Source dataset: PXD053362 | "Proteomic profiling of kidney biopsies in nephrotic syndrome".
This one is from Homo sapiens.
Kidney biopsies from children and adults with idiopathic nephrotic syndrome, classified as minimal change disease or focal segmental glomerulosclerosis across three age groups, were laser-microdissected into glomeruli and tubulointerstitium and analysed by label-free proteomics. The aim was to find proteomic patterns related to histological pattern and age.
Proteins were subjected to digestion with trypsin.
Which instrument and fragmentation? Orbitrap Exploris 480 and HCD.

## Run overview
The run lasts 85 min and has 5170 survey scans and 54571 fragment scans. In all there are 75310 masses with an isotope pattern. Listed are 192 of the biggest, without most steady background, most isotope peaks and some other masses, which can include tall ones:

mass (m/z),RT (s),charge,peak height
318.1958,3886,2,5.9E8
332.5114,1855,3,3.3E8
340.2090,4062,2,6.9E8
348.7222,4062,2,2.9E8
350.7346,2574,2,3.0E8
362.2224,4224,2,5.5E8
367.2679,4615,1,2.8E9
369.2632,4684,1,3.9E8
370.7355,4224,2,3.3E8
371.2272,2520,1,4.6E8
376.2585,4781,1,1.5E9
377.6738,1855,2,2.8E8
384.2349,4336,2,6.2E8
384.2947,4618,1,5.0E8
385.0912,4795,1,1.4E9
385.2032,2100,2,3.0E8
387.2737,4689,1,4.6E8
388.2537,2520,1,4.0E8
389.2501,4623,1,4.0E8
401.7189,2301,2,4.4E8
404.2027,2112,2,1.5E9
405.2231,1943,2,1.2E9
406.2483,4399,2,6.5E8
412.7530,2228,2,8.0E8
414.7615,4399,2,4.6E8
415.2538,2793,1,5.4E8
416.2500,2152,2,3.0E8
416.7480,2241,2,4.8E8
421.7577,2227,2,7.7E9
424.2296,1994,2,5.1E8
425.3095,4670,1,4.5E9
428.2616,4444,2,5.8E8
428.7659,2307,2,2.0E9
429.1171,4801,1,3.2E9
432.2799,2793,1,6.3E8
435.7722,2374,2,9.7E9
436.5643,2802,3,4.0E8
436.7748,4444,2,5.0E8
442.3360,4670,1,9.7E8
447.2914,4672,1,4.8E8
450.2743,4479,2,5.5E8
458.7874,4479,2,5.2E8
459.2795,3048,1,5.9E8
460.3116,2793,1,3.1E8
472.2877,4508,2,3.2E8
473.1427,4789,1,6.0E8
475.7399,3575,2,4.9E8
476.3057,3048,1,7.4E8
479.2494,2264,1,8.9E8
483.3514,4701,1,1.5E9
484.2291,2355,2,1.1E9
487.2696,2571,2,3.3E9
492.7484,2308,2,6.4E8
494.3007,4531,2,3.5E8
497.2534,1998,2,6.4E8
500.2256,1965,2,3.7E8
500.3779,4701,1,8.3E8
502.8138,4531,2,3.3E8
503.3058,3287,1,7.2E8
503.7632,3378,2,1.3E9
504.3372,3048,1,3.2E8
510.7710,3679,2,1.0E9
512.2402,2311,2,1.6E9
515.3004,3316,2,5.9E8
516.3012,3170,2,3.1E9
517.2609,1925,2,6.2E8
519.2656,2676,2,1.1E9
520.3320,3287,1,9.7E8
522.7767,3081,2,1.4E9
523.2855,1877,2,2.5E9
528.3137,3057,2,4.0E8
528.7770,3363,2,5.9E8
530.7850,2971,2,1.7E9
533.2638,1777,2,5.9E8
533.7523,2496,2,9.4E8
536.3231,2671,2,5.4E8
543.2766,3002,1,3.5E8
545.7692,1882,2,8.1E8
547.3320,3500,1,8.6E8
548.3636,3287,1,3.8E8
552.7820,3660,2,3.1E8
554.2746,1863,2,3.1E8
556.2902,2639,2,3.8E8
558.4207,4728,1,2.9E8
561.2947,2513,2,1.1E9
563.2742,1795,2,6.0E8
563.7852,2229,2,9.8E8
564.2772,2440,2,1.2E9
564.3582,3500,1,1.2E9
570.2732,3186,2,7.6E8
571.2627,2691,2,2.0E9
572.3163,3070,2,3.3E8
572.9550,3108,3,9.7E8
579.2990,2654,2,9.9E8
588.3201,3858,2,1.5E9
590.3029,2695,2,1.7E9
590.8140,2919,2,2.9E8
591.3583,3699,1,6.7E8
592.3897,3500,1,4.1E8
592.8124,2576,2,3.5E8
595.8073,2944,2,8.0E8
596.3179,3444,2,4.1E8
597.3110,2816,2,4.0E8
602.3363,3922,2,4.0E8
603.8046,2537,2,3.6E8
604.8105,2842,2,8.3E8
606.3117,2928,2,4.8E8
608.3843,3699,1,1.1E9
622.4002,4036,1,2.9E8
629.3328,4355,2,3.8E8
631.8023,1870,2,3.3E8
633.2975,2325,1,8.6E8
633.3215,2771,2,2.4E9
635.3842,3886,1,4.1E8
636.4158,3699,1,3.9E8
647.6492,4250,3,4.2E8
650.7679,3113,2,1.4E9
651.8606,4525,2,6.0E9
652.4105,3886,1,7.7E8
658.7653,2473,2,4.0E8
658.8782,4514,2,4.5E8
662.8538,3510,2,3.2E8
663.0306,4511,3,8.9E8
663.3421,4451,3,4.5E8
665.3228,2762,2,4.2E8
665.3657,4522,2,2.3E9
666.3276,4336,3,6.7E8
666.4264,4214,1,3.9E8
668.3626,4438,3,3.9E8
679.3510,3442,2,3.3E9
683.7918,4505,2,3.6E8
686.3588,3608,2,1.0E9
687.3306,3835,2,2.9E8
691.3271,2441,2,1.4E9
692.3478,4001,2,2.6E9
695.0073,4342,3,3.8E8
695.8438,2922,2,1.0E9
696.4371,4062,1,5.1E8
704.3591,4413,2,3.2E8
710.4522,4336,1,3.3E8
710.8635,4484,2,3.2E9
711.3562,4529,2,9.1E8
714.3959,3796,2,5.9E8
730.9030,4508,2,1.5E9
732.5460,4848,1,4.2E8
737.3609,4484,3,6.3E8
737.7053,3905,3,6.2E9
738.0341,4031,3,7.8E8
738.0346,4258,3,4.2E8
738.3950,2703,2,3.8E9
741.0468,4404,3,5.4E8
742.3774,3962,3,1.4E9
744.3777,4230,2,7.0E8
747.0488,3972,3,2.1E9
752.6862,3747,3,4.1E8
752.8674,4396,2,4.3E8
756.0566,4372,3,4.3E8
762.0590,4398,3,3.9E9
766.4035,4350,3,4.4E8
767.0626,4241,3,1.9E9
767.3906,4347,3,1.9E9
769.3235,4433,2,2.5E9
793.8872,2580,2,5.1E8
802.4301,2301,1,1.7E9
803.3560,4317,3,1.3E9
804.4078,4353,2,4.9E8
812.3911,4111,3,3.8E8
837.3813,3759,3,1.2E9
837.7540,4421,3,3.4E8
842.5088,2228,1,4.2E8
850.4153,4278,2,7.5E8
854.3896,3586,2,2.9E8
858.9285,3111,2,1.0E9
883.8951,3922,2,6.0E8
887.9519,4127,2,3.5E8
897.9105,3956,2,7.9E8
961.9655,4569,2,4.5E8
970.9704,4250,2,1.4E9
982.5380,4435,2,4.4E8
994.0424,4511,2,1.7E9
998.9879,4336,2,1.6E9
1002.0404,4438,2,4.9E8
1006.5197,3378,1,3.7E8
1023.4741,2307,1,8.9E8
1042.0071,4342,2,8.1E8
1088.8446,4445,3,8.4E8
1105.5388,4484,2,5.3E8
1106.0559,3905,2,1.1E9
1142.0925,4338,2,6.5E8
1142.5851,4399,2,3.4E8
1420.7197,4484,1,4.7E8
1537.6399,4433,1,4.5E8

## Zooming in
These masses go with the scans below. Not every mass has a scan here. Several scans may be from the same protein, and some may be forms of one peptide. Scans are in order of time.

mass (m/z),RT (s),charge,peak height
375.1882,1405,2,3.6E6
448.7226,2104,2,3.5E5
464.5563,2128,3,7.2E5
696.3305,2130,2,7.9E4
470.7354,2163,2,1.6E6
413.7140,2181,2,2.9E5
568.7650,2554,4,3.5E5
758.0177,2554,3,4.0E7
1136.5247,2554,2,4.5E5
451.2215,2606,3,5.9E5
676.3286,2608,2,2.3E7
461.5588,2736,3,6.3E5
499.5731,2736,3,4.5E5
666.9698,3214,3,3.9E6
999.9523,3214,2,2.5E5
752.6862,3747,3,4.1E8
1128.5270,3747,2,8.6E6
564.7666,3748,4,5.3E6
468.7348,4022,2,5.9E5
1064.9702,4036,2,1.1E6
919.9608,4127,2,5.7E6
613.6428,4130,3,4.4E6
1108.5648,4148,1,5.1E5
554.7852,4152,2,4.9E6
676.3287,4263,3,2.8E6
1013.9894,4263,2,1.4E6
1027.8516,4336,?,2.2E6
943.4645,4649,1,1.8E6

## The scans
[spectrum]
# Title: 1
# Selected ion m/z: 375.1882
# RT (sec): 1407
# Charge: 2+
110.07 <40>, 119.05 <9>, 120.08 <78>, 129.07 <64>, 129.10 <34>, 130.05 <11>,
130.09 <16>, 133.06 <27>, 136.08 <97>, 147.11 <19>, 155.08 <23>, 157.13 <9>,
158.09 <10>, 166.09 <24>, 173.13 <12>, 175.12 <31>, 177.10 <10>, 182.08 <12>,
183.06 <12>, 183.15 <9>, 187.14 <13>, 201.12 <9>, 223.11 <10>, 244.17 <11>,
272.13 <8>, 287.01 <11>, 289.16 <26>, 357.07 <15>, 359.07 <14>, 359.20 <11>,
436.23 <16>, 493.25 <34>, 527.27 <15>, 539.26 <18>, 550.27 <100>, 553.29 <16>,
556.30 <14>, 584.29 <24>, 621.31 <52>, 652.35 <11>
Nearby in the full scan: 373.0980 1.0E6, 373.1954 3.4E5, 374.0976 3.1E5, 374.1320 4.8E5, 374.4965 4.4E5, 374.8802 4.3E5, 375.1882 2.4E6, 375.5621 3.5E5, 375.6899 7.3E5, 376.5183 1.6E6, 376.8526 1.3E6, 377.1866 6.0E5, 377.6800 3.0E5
Match: GAAGGFGGR, 99%
From: Keratin, type II cytoskeletal 2 epidermal (KRT2, P35908) (or a close relative), a common contaminant
Annotation: {"y1 +R": 175.12, "y3 +GG": 289.16, "y4 +F": 436.23, "y5 +G": 493.25, "y6 +G": 550.27, "y7 +A": 621.31, "b2 +GA": 129.07, "y1-NH3": 158.09, "y3-NH3": 272.13, "imm F": 120.08}

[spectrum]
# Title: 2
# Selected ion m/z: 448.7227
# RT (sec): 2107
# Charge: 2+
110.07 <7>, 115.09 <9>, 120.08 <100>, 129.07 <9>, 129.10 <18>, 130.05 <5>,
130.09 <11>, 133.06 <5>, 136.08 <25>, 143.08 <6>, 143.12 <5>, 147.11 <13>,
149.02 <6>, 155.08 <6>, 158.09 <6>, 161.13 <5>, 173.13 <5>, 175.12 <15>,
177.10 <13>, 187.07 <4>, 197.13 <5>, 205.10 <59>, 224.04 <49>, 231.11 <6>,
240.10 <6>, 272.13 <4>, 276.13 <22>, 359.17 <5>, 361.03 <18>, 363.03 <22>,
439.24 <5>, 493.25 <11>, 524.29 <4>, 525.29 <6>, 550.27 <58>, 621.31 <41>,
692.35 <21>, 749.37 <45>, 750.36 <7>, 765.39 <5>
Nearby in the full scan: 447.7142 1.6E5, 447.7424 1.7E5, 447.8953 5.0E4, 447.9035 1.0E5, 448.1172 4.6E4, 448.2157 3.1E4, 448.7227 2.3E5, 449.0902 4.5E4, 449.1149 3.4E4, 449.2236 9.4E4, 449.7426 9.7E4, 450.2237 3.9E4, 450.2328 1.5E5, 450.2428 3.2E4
Against scan 1, this peptide measures about 147.07 Da heavier. Shared peaks include that scan's y1, y5, y6 and y7. Moved by the same mass: scan 1's b2 to 276.13 (b3 here).
Match: FGAAGGFGGR, 99%
From: Keratin, type II cytoskeletal 2 epidermal (KRT2, P35908) (or a close relative), a common contaminant
Annotation: {"y1 +R": 175.12, "y5": 493.25, "y6 +G": 550.27, "y7 +A": 621.31, "y8 +A": 692.35, "y9 +G": 749.37, "b2 +FG": 205.10, "b3 +A": 276.13, "y1-NH3": 158.09, "y3-NH3": 272.13, "a2": 177.10, "internal AA-CO": 115.09, "internal GA": 129.07, "internal AA": 143.08, "imm F": 120.08}

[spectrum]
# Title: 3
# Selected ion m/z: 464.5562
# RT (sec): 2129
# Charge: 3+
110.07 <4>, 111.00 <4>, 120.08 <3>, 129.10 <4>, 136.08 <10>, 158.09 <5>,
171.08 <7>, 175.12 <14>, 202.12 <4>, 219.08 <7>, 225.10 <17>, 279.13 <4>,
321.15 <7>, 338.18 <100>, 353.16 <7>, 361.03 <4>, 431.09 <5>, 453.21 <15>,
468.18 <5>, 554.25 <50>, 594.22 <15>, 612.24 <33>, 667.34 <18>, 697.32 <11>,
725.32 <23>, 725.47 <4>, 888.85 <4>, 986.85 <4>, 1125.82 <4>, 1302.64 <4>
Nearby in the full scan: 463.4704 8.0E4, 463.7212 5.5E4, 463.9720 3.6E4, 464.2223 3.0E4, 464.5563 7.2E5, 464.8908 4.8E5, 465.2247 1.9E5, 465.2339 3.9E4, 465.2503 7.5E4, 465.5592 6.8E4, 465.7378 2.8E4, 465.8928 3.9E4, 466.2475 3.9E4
Match: SHQDSGLITDYR, 99%
From: Aromatic-L-amino-acid decarboxylase (DDC, P20711)
Annotation: {"y1 +R": 175.12, "y2 +Y": 338.18, "y3 +D": 453.21, "y4 +T": 554.25, "y5 +I": 667.34, "b2 +SH": 225.10, "b3 +Q": 353.16, "b4 +D": 468.18, "b6 +SG": 612.24, "b7 +L": 725.32, "y1-NH3": 158.09, "y2-NH3": 321.15, "b6-H2O": 594.22, "a7": 697.32, "imm H": 110.07, "imm Y": 136.08}

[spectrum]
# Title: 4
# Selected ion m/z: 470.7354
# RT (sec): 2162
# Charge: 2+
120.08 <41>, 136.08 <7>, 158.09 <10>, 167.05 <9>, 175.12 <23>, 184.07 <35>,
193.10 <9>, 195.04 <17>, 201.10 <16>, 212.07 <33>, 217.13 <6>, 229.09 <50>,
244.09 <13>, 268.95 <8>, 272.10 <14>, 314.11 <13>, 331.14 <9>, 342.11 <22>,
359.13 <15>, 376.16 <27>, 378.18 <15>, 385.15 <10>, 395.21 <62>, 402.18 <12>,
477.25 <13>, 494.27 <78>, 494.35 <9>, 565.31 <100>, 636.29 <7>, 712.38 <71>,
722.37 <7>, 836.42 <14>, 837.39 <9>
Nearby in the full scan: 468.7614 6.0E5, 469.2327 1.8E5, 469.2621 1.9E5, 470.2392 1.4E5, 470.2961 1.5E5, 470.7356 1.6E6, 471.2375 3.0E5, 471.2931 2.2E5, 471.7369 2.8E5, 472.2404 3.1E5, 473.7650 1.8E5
Match: NNFAVGYR, 99%
From: Non-selective voltage-gated ion channel VDAC2 (VDAC2, P45880)
Annotation: {"y1 +R": 175.12, "y3 +GY": 395.21, "y4 +V": 494.27, "y5 +A": 565.31, "y6 +F": 712.38, "b2 +NN": 229.09, "b3 +F": 376.16, "y1-NH3": 158.09, "y3-NH3": 378.18, "y4-NH3": 477.25, "b2-NH3": 212.07, "b3-NH3": 359.13, "a2": 201.10, "imm F": 120.08, "imm Y": 136.08}

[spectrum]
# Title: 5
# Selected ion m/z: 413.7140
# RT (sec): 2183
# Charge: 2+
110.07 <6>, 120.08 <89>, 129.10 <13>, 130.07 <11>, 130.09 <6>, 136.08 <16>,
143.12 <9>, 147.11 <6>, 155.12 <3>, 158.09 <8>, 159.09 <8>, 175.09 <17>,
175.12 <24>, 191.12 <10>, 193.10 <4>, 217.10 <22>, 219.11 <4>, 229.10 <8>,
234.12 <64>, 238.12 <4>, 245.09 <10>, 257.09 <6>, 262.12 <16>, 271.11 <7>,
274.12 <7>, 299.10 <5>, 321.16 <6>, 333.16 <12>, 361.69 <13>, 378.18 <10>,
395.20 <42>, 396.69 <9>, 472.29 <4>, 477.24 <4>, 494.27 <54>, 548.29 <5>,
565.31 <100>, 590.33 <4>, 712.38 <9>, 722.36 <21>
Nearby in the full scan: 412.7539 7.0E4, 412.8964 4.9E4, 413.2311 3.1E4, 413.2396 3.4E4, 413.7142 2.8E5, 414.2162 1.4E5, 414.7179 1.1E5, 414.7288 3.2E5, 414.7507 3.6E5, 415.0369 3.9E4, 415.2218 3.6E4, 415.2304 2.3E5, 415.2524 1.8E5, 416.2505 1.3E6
Relative to scan 4, the neutral mass is about 114.04 Da lighter. Recurring here: that scan's y1, y3, y4, y5 and y6. Moved by the same mass: scan 4's b3 to 262.12 (b2 here).
Match: NFAVGYR, 99%
From: Non-selective voltage-gated ion channel VDAC2 (VDAC2, P45880)
Annotation: {"y1 +R": 175.12, "y3 +GY": 395.20, "y4 +V": 494.27, "y5 +A": 565.31, "y6 +F": 712.38, "b2 +NF": 262.12, "b3 +A": 333.16, "y1-NH3": 158.09, "y2-NH3": 321.16, "y3-NH3": 378.18, "y4-NH3": 477.24, "b2-NH3": 245.09, "a2": 234.12, "internal FA-CO": 191.12, "internal FA": 219.11, "imm F": 120.08, "imm Y": 136.08}

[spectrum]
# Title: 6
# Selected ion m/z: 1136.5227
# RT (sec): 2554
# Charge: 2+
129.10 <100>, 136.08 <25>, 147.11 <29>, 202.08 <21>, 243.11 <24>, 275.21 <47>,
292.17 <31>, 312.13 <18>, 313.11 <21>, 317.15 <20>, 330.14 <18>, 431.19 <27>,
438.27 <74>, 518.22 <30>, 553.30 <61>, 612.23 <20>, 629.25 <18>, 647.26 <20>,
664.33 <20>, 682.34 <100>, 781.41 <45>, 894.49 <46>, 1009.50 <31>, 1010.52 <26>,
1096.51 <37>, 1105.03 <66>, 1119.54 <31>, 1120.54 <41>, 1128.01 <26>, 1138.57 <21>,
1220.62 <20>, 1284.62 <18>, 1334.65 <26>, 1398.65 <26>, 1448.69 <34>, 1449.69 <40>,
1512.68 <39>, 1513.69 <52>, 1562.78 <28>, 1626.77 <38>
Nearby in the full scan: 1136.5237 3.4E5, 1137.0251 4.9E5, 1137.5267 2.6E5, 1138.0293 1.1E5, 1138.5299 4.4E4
Match: TSQNSELNNM(ox)QDLVEDYKK, 99%
From: Keratin, type II cytoskeletal 2 epidermal (KRT2, P35908) (or a close relative), a common contaminant
Annotation: {"y1 +K": 147.11, "y2 +K": 275.21, "y3 +Y": 438.27, "y4 +D": 553.30, "y5 +E": 682.34, "y6 +V": 781.41, "y7 +L": 894.49, "y10 +M(ox)QD": 1284.62, "y11 +N": 1398.65, "y12 +N": 1512.68, "b3 +TSQ": 317.15, "b4 +N": 431.19, "b5 +S": 518.22, "b6 +E": 647.26, "y1-H2O": 129.10, "y5-H2O": 664.33, "y9-NH3": 1120.54, "y10-CH4SO": 1220.62, "y11-CH4SO": 1334.65, "y12-CH4SO": 1448.69, "b6-H2O": 629.25, "precursor-NH3++": 1128.01, "internal NS": 202.08, "internal QN": 243.11, "internal YK": 292.17, "internal SQN-H2O": 312.13, "internal SQN": 330.14, "imm Y": 136.08, "y12-CH4SO iso1": 1449.69, "y12 iso1": 1513.69}

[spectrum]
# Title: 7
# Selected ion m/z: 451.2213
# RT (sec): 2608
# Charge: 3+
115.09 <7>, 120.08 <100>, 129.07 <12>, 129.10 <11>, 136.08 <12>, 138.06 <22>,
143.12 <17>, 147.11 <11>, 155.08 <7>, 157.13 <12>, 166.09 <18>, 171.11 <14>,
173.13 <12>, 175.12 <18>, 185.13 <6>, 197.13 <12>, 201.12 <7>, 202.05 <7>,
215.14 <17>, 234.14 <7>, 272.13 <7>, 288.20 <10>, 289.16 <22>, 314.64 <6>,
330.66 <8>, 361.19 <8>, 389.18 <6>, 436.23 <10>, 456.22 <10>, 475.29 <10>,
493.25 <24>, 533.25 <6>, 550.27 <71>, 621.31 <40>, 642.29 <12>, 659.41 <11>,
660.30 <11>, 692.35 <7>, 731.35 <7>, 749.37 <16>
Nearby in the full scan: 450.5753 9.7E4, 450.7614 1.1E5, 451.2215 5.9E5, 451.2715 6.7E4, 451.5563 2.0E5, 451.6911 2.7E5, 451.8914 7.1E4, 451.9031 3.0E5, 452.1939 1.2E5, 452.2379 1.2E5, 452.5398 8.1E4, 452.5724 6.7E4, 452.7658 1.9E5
Relative to scan 2, this peptide measures about 455.21 Da heavier. Recurring here: scan 2's y1, y5, y6, y7, y8 and y9. Moved by the same mass: scan 2's b3 to 731.35 (b10 here).
Match: VAGGGGGFGAAGGFGGR, 99%
From: Keratin, type II cytoskeletal 2 epidermal (KRT2, P35908) (or a close relative), a common contaminant
Annotation: {"y1 +R": 175.12, "y3 +GG": 289.16, "y4 +F": 436.23, "y5 +G": 493.25, "y6 +G": 550.27, "y7 +A": 621.31, "y8 +A": 692.35, "y9 +G": 749.37, "b2 +VA": 171.11, "b7": 456.22, "b10 +FGA": 731.35, "y3-NH3": 272.13, "y6-NH3": 533.25, "b9-H2O": 642.29, "a2": 143.12, "internal AG": 129.07, "imm F": 120.08}

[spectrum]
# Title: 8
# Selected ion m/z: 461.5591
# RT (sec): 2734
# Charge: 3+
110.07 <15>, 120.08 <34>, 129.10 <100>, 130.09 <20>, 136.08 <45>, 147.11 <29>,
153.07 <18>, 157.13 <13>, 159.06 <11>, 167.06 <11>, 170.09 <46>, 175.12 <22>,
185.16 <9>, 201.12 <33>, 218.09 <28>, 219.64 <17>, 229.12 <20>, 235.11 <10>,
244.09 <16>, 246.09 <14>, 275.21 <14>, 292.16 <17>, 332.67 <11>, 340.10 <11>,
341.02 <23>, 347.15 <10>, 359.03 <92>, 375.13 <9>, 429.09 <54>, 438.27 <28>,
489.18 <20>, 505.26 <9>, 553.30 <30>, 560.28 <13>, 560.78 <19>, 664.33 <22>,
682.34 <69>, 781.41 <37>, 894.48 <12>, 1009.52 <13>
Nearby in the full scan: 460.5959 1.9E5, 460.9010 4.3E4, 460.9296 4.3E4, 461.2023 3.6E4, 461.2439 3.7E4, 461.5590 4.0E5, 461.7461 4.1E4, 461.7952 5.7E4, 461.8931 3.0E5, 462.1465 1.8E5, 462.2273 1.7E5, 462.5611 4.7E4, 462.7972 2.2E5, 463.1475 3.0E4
Compared with scan 6, the neutral mass is about 889.38 Da lighter. Shared peaks include that scan's y1, y2, y3, y4, y5, y6 and y7.
Match: NMQDLVEDYKK, 99%
From: Keratin, type II cytoskeletal 2 epidermal (KRT2, P35908) (or a close relative), a common contaminant
Annotation: {"y1 +K": 147.11, "y2 +K": 275.21, "y3 +Y": 438.27, "y3++": 219.64, "y4 +D": 553.30, "y5 +E": 682.34, "y6 +V": 781.41, "y7 +L": 894.48, "y8 +D": 1009.52, "y8++": 505.26, "b2 +NM": 246.09, "b4 +QD": 489.18, "y1-H2O": 129.10, "y1-NH3": 130.09, "y5-H2O": 664.33, "y5-H2O++": 332.67, "y9-H2O++": 560.28, "y9-NH3++": 560.78, "a2": 218.09, "internal DL-CO": 201.12, "internal DL": 229.12, "internal QD": 244.09, "internal YK": 292.16, "internal MQD": 375.13, "imm Y": 136.08}

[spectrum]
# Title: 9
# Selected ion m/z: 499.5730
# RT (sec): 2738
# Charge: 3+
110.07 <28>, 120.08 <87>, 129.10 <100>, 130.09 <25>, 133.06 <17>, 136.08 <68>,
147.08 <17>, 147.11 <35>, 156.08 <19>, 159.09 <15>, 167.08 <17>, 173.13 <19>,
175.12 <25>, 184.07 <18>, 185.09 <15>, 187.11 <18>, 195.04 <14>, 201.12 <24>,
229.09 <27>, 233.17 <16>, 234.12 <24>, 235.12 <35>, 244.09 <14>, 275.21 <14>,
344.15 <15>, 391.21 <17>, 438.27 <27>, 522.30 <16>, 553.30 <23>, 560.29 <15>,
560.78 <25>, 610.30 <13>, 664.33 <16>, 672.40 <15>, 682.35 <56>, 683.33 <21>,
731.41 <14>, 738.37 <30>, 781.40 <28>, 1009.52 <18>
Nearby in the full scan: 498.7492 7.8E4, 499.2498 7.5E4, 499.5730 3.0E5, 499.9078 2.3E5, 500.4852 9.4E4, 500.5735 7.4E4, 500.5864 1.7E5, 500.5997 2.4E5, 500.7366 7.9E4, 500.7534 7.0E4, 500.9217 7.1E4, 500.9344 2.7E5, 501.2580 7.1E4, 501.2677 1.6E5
Compared with scan 8, the neutral mass is about 114.04 Da heavier. Shared peaks include scan 8's y1, y2, y3, y4, y5, y6 and y8.
Match: NNMQDLVEDYKK, 99%
From: Keratin, type II cytoskeletal 2 epidermal (KRT2, P35908) (or a close relative), a common contaminant
Annotation: {"y1 +K": 147.11, "y2 +K": 275.21, "y3 +Y": 438.27, "y4 +D": 553.30, "y5 +E": 682.35, "y6 +V": 781.40, "y6++": 391.21, "y8 +DL": 1009.52, "b2 +NN": 229.09, "y1-H2O": 129.10, "y1-NH3": 130.09, "y5-H2O": 664.33, "y9-H2O++": 560.29, "y9-NH3++": 560.78, "internal VED": 344.15, "imm Y": 136.08}

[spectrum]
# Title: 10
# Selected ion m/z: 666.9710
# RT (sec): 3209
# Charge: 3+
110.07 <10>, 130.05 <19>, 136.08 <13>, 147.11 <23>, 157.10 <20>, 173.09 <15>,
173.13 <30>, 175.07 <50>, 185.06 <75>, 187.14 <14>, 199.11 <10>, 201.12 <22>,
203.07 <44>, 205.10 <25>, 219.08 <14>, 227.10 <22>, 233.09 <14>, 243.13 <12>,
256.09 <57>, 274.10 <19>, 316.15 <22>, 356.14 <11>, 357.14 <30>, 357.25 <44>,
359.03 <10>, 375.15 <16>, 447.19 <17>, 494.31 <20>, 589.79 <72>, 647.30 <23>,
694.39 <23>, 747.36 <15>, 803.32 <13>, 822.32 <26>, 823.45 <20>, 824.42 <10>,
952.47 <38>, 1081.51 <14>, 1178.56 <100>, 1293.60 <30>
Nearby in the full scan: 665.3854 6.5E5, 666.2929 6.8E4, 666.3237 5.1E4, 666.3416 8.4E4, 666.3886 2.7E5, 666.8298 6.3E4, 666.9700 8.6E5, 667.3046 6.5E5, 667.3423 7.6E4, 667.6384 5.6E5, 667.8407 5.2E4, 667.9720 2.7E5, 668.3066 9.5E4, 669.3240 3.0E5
Match: DSATMSLDPEEEAEHPIK, 99%
From: Protein-glutamine gamma-glutamyltransferase E (TGM3, Q08188)
Annotation: {"y1 +K": 147.11, "y3 +PI": 357.25, "y4 +H": 494.31, "y6 +AE": 694.39, "y8 +EE": 952.47, "y9 +E": 1081.51, "y10 +P": 1178.56, "y10++": 589.79, "y11 +D": 1293.60, "y11++": 647.30, "y13++ +SL": 747.36, "b2 +DS": 203.07, "b3 +A": 274.10, "b4 +T": 375.15, "b2-H2O": 185.06, "b3-H2O": 256.09, "b4-H2O": 357.14, "b8-H2O": 803.32, "a2": 175.07, "internal AT": 173.09, "internal SL-CO": 173.13, "internal PE-CO": 199.11, "internal SL": 201.12, "internal TM-CO": 205.10, "internal MS": 219.08, "internal PE": 227.10, "internal TM": 233.09, "internal SLD": 316.15, "internal PEE": 356.14, "internal MSLD": 447.19, "imm H": 110.07}

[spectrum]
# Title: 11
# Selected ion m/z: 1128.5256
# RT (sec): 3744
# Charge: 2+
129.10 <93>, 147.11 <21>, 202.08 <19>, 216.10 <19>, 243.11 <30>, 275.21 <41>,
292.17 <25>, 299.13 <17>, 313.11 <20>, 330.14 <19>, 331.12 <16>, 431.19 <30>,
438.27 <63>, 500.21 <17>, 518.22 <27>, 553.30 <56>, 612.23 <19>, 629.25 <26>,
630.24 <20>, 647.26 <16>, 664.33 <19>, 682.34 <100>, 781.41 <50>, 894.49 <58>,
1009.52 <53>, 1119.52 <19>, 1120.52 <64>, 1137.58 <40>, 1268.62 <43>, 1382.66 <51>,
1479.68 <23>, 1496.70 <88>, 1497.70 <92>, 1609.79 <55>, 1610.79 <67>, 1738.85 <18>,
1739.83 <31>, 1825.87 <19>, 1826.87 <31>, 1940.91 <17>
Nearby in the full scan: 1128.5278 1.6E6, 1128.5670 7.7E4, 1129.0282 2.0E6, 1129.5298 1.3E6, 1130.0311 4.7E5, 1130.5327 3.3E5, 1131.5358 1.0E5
Compared with scan 6, this peptide measures about 15.99 Da lighter. Shared peaks include that scan's b6, y1, y2, y3, y4, y5, y6 and y7. Moved by the same mass: scan 6's y10 to 1268.62, y11 to 1382.66, y12 to 1496.70.
Match: TSQNSELNNMQDLVEDYKK, 99%
From: Keratin, type II cytoskeletal 2 epidermal (KRT2, P35908) (or a close relative), a common contaminant
Annotation: {"y1 +K": 147.11, "y2 +K": 275.21, "y3 +Y": 438.27, "y4 +D": 553.30, "y5 +E": 682.34, "y6 +V": 781.41, "y7 +L": 894.49, "y8 +D": 1009.52, "y9 +Q": 1137.58, "y10 +M": 1268.62, "y11 +N": 1382.66, "y12 +N": 1496.70, "y13 +L": 1609.79, "y15 +SE": 1825.87, "b4": 431.19, "b5 +S": 518.22, "b6 +E": 647.26, "y1-H2O": 129.10, "y5-H2O": 664.33, "y12-NH3": 1479.68, "b3-H2O": 299.13, "b5-H2O": 500.21, "b6-H2O": 629.25, "b6-NH3": 630.24, "precursor-H2O++": 1119.52, "internal NS": 202.08, "internal SQ": 216.10, "internal QN": 243.11, "internal YK": 292.17, "internal NSE-H2O": 313.11, "internal NSE": 331.12, "y12 iso1": 1497.70, "y13 iso1": 1610.79, "y15 iso1": 1826.87}

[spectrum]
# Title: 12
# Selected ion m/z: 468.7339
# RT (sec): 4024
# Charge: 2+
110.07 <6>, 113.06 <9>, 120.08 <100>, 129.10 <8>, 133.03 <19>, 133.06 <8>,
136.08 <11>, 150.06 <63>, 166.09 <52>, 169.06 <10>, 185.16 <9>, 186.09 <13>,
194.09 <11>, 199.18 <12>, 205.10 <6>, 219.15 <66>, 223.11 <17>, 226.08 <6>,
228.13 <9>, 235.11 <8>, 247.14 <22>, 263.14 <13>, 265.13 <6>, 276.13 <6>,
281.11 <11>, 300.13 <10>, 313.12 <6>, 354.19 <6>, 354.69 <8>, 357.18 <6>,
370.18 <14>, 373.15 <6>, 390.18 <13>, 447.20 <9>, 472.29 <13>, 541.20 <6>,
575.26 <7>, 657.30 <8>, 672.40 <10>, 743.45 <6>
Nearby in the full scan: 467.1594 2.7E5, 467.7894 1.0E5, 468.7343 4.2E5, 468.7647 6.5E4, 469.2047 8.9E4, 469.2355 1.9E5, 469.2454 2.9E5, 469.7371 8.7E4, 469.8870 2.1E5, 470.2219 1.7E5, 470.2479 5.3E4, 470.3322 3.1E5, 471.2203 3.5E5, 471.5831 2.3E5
Match: GQNFQVLM, 99%
From: Protein-glutamine gamma-glutamyltransferase E (TGM3, Q08188)
Annotation: {"y1 +M": 150.06, "y2 +L": 263.14, "b2 +GQ": 186.09, "b3 +N": 300.13, "b4 +F": 447.20, "b5 +Q": 575.26, "b2-NH3": 169.06, "b6-NH3": 657.30, "internal QNF": 390.18, "imm F": 120.08}

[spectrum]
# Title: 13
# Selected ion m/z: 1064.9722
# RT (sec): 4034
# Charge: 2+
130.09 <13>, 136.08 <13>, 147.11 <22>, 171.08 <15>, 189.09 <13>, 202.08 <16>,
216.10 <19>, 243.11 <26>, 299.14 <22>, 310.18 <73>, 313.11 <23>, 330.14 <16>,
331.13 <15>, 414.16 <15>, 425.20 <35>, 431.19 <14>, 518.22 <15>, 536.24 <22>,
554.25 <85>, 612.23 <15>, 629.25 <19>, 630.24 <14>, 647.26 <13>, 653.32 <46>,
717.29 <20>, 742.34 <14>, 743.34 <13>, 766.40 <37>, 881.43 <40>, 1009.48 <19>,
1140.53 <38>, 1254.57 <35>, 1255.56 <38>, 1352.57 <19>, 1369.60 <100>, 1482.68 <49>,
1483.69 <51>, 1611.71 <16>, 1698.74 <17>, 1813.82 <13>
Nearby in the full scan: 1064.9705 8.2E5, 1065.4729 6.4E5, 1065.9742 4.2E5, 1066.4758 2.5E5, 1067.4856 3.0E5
Against scan 11, the neutral mass is about 127.11 Da lighter. Shared peaks include that scan's b4, b5, b6 and y1. Shifted by that mass: scan 11's y11 to 1255.56 (y10 here), y12 to 1369.60 (y11 here), y13 to 1482.68 (y12 here), y15 to 1698.74 (y14 here).
Match: TSQNSELNN(deam)MQDLVEDYK, 50%; else TSQNSELN(deam)NMQDLVEDYK, 50%
From: Keratin, type II cytoskeletal 2 epidermal (KRT2, P35908) (or a close relative), a common contaminant
Annotation (first sequence): {"y1 +K": 147.11, "y2 +Y": 310.18, "y3 +D": 425.20, "y4 +E": 554.25, "y5 +V": 653.32, "y6 +L": 766.40, "y7 +D": 881.43, "y8 +Q": 1009.48, "y9 +M": 1140.53, "y10 +N(deam)": 1255.56, "y11 +N": 1369.60, "y12 +L": 1482.68, "y13 +E": 1611.71, "y14 +S": 1698.74, "b2 +TS": 189.09, "b4 +QN": 431.19, "b5 +S": 518.22, "b6 +E": 647.26, "y1-NH3": 130.09, "y4-H2O": 536.24, "y11-NH3": 1352.57, "b2-H2O": 171.08, "b3-H2O": 299.14, "b4-NH3": 414.16, "b6-H2O": 629.25, "b6-NH3": 630.24, "b7-H2O": 742.34, "internal NS": 202.08, "internal SQ": 216.10, "internal QN": 243.11, "internal NSE-H2O": 313.11, "internal SQN": 330.14, "internal NSE": 331.13, "imm Y": 136.08, "y12 iso1": 1483.69}

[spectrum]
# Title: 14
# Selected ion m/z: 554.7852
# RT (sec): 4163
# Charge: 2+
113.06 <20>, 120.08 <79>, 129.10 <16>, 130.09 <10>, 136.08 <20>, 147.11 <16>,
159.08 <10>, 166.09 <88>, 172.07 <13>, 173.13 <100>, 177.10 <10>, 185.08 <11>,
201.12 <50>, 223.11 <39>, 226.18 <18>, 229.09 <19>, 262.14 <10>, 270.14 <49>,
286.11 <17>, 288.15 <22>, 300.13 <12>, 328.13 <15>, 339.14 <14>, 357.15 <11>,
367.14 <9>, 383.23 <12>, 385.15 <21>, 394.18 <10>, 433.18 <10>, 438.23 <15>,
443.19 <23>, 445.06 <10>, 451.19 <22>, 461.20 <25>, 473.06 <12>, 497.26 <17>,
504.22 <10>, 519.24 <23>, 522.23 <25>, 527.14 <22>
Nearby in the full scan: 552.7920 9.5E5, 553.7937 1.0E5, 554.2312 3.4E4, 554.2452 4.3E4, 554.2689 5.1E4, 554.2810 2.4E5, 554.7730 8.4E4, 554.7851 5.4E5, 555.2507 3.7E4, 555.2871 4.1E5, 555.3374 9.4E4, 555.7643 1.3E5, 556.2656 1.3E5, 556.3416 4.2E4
Match: SISISVAGGGGGF, 99%
From: Keratin, type II cytoskeletal 2 epidermal (KRT2, P35908) (or a close relative), a common contaminant
Annotation: {"y1 +F": 166.09, "y2 +G": 223.11, "y5 +GGG": 394.18, "y6 +G": 451.19, "y7 +A": 522.23, "b2 +SI": 201.12, "b3 +S": 288.15, "b3-H2O": 270.14, "b4-H2O": 383.23, "a2": 173.13, "internal GGG": 172.07, "internal GGGG": 229.09, "imm F": 120.08}

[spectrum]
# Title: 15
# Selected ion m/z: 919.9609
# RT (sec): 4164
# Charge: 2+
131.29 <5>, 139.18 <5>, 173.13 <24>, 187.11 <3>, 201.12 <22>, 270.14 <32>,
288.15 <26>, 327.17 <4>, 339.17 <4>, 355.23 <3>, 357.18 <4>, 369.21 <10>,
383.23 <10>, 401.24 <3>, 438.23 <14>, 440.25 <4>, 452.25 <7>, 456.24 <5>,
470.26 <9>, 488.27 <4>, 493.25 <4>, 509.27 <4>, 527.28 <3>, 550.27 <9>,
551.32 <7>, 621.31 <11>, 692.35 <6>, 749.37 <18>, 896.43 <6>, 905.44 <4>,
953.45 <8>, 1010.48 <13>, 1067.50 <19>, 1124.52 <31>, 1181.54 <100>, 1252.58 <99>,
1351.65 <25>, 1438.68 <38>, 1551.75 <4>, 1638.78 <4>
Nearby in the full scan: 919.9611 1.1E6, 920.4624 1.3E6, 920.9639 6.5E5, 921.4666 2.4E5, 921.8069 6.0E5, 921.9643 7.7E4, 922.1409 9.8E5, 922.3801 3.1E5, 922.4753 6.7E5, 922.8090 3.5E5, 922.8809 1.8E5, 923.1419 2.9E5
Relative to scan 7, the neutral mass is about 487.27 Da heavier. Shared peaks include scan 7's y5, y6, y7, y8 and y9.
Match: SISISVAGGGGGFGAAGGFGGR, 99%
From: Keratin, type II cytoskeletal 2 epidermal (KRT2, P35908) (or a close relative), a common contaminant
Annotation: {"y5": 493.25, "y6 +G": 550.27, "y7 +A": 621.31, "y8 +A": 692.35, "y9 +G": 749.37, "y10 +F": 896.43, "y11 +G": 953.45, "y12 +G": 1010.48, "y13 +G": 1067.50, "y14 +G": 1124.52, "y15 +G": 1181.54, "y16 +A": 1252.58, "y17 +V": 1351.65, "y18 +S": 1438.68, "y19 +I": 1551.75, "y20 +S": 1638.78, "b2 +SI": 201.12, "b3 +S": 288.15, "b4 +I": 401.24, "b5 +S": 488.27, "b3-H2O": 270.14, "b4-H2O": 383.23, "b5-H2O": 470.26, "a2": 173.13, "internal SV": 187.11}

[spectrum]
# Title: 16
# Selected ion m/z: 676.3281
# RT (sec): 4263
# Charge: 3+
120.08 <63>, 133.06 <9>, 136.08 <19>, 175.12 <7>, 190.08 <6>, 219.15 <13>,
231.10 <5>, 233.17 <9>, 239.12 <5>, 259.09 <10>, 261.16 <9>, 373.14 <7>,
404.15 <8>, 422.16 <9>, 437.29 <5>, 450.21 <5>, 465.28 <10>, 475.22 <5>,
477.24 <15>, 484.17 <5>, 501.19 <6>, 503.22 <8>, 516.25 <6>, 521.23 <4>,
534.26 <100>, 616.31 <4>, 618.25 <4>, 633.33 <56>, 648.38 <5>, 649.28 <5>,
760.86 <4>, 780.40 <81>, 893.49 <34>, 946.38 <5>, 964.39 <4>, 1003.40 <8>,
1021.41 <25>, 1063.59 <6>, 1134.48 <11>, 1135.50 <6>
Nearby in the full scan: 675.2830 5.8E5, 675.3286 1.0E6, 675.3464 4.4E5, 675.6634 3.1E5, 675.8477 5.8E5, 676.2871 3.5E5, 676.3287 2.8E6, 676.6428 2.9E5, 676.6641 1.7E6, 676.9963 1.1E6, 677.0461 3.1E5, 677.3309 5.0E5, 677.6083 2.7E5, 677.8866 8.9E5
Match: EEYVQEDAGIIFVGSTNR, 99%
From: Protein-glutamine gamma-glutamyltransferase E (TGM3, Q08188)
Annotation: {"y1 +R": 175.12, "y4 +STN": 477.24, "y5 +G": 534.26, "y6 +V": 633.33, "y7 +F": 780.40, "y8 +I": 893.49, "y10 +GI": 1063.59, "b2 +EE": 259.09, "b3 +Y": 422.16, "b4 +V": 521.23, "b5 +Q": 649.28, "b8 +EDA": 964.39, "b9 +G": 1021.41, "b10 +I": 1134.48, "y5-H2O": 516.25, "y6-NH3": 616.31, "b3-H2O": 404.15, "b4-H2O": 503.22, "b8-H2O": 946.38, "b9-H2O": 1003.40, "a2": 231.10, "internal IF-CO": 233.17, "internal IF": 261.16, "internal QED": 373.14, "imm F": 120.08, "imm Y": 136.08}

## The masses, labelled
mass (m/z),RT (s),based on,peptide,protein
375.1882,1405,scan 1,GAAGGFGGR,"KRT2 (or a close relative), a contaminant"
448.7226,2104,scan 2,FGAAGGFGGR,"KRT2 (or a close relative), a contaminant"
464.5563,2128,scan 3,SHQDSGLITDYR,DDC
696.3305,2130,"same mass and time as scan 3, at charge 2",SHQDSGLITDYR,DDC
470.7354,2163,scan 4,NNFAVGYR,VDAC2
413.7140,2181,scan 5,NFAVGYR,VDAC2
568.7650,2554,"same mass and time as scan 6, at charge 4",TSQNSELNNM(ox)QDLVEDYKK,"KRT2 (or a close relative), a contaminant"
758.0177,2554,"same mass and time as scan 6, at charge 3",TSQNSELNNM(ox)QDLVEDYKK,"KRT2 (or a close relative), a contaminant"
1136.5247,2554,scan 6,TSQNSELNNM(ox)QDLVEDYKK,"KRT2 (or a close relative), a contaminant"
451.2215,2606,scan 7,VAGGGGGFGAAGGFGGR,"KRT2 (or a close relative), a contaminant"
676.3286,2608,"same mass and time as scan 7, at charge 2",VAGGGGGFGAAGGFGGR,"KRT2 (or a close relative), a contaminant"
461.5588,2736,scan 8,NMQDLVEDYKK,"KRT2 (or a close relative), a contaminant"
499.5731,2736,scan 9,NNMQDLVEDYKK,"KRT2 (or a close relative), a contaminant"
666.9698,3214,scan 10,DSATMSLDPEEEAEHPIK,TGM3
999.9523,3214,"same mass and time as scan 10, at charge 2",DSATMSLDPEEEAEHPIK,TGM3
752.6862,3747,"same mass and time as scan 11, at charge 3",TSQNSELNNMQDLVEDYKK,"KRT2 (or a close relative), a contaminant"
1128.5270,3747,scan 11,TSQNSELNNMQDLVEDYKK,"KRT2 (or a close relative), a contaminant"
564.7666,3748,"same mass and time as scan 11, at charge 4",TSQNSELNNMQDLVEDYKK,"KRT2 (or a close relative), a contaminant"
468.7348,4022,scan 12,GQNFQVLM,TGM3
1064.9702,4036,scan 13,TSQNSELNN(deam)MQDLVEDYK (site uncertain),"KRT2 (or a close relative), a contaminant"
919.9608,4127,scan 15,SISISVAGGGGGFGAAGGFGGR,"KRT2 (or a close relative), a contaminant"
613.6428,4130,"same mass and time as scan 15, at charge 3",SISISVAGGGGGFGAAGGFGGR,"KRT2 (or a close relative), a contaminant"
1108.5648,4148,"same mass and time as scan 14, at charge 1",SISISVAGGGGGF,"KRT2 (or a close relative), a contaminant"
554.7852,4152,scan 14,SISISVAGGGGGF,"KRT2 (or a close relative), a contaminant"
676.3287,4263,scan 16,EEYVQEDAGIIFVGSTNR,TGM3
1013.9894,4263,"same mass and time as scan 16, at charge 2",EEYVQEDAGIIFVGSTNR,TGM3
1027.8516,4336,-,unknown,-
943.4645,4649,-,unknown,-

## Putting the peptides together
- Scans 1, 2, 6, 7, 8, 9, 11, 13, 14 and 15: 9 peptides of Keratin, type II cytoskeletal 2 epidermal (KRT2, P35908), a common contaminant. These scans cover residues 71-92 and 248-266 of its 639 residues. 1 of the peptides could also come from a close relative.
- Scans 4 and 5: 2 peptides of Non-selective voltage-gated ion channel VDAC2 (VDAC2, P45880). These scans cover residues 178-185 of its 294 residues.
- Scans 10, 12 and 16: 3 peptides of Protein-glutamine gamma-glutamyltransferase E (TGM3, Q08188). These scans cover residues 35-42, 153-170 and 537-554 of its 693 residues.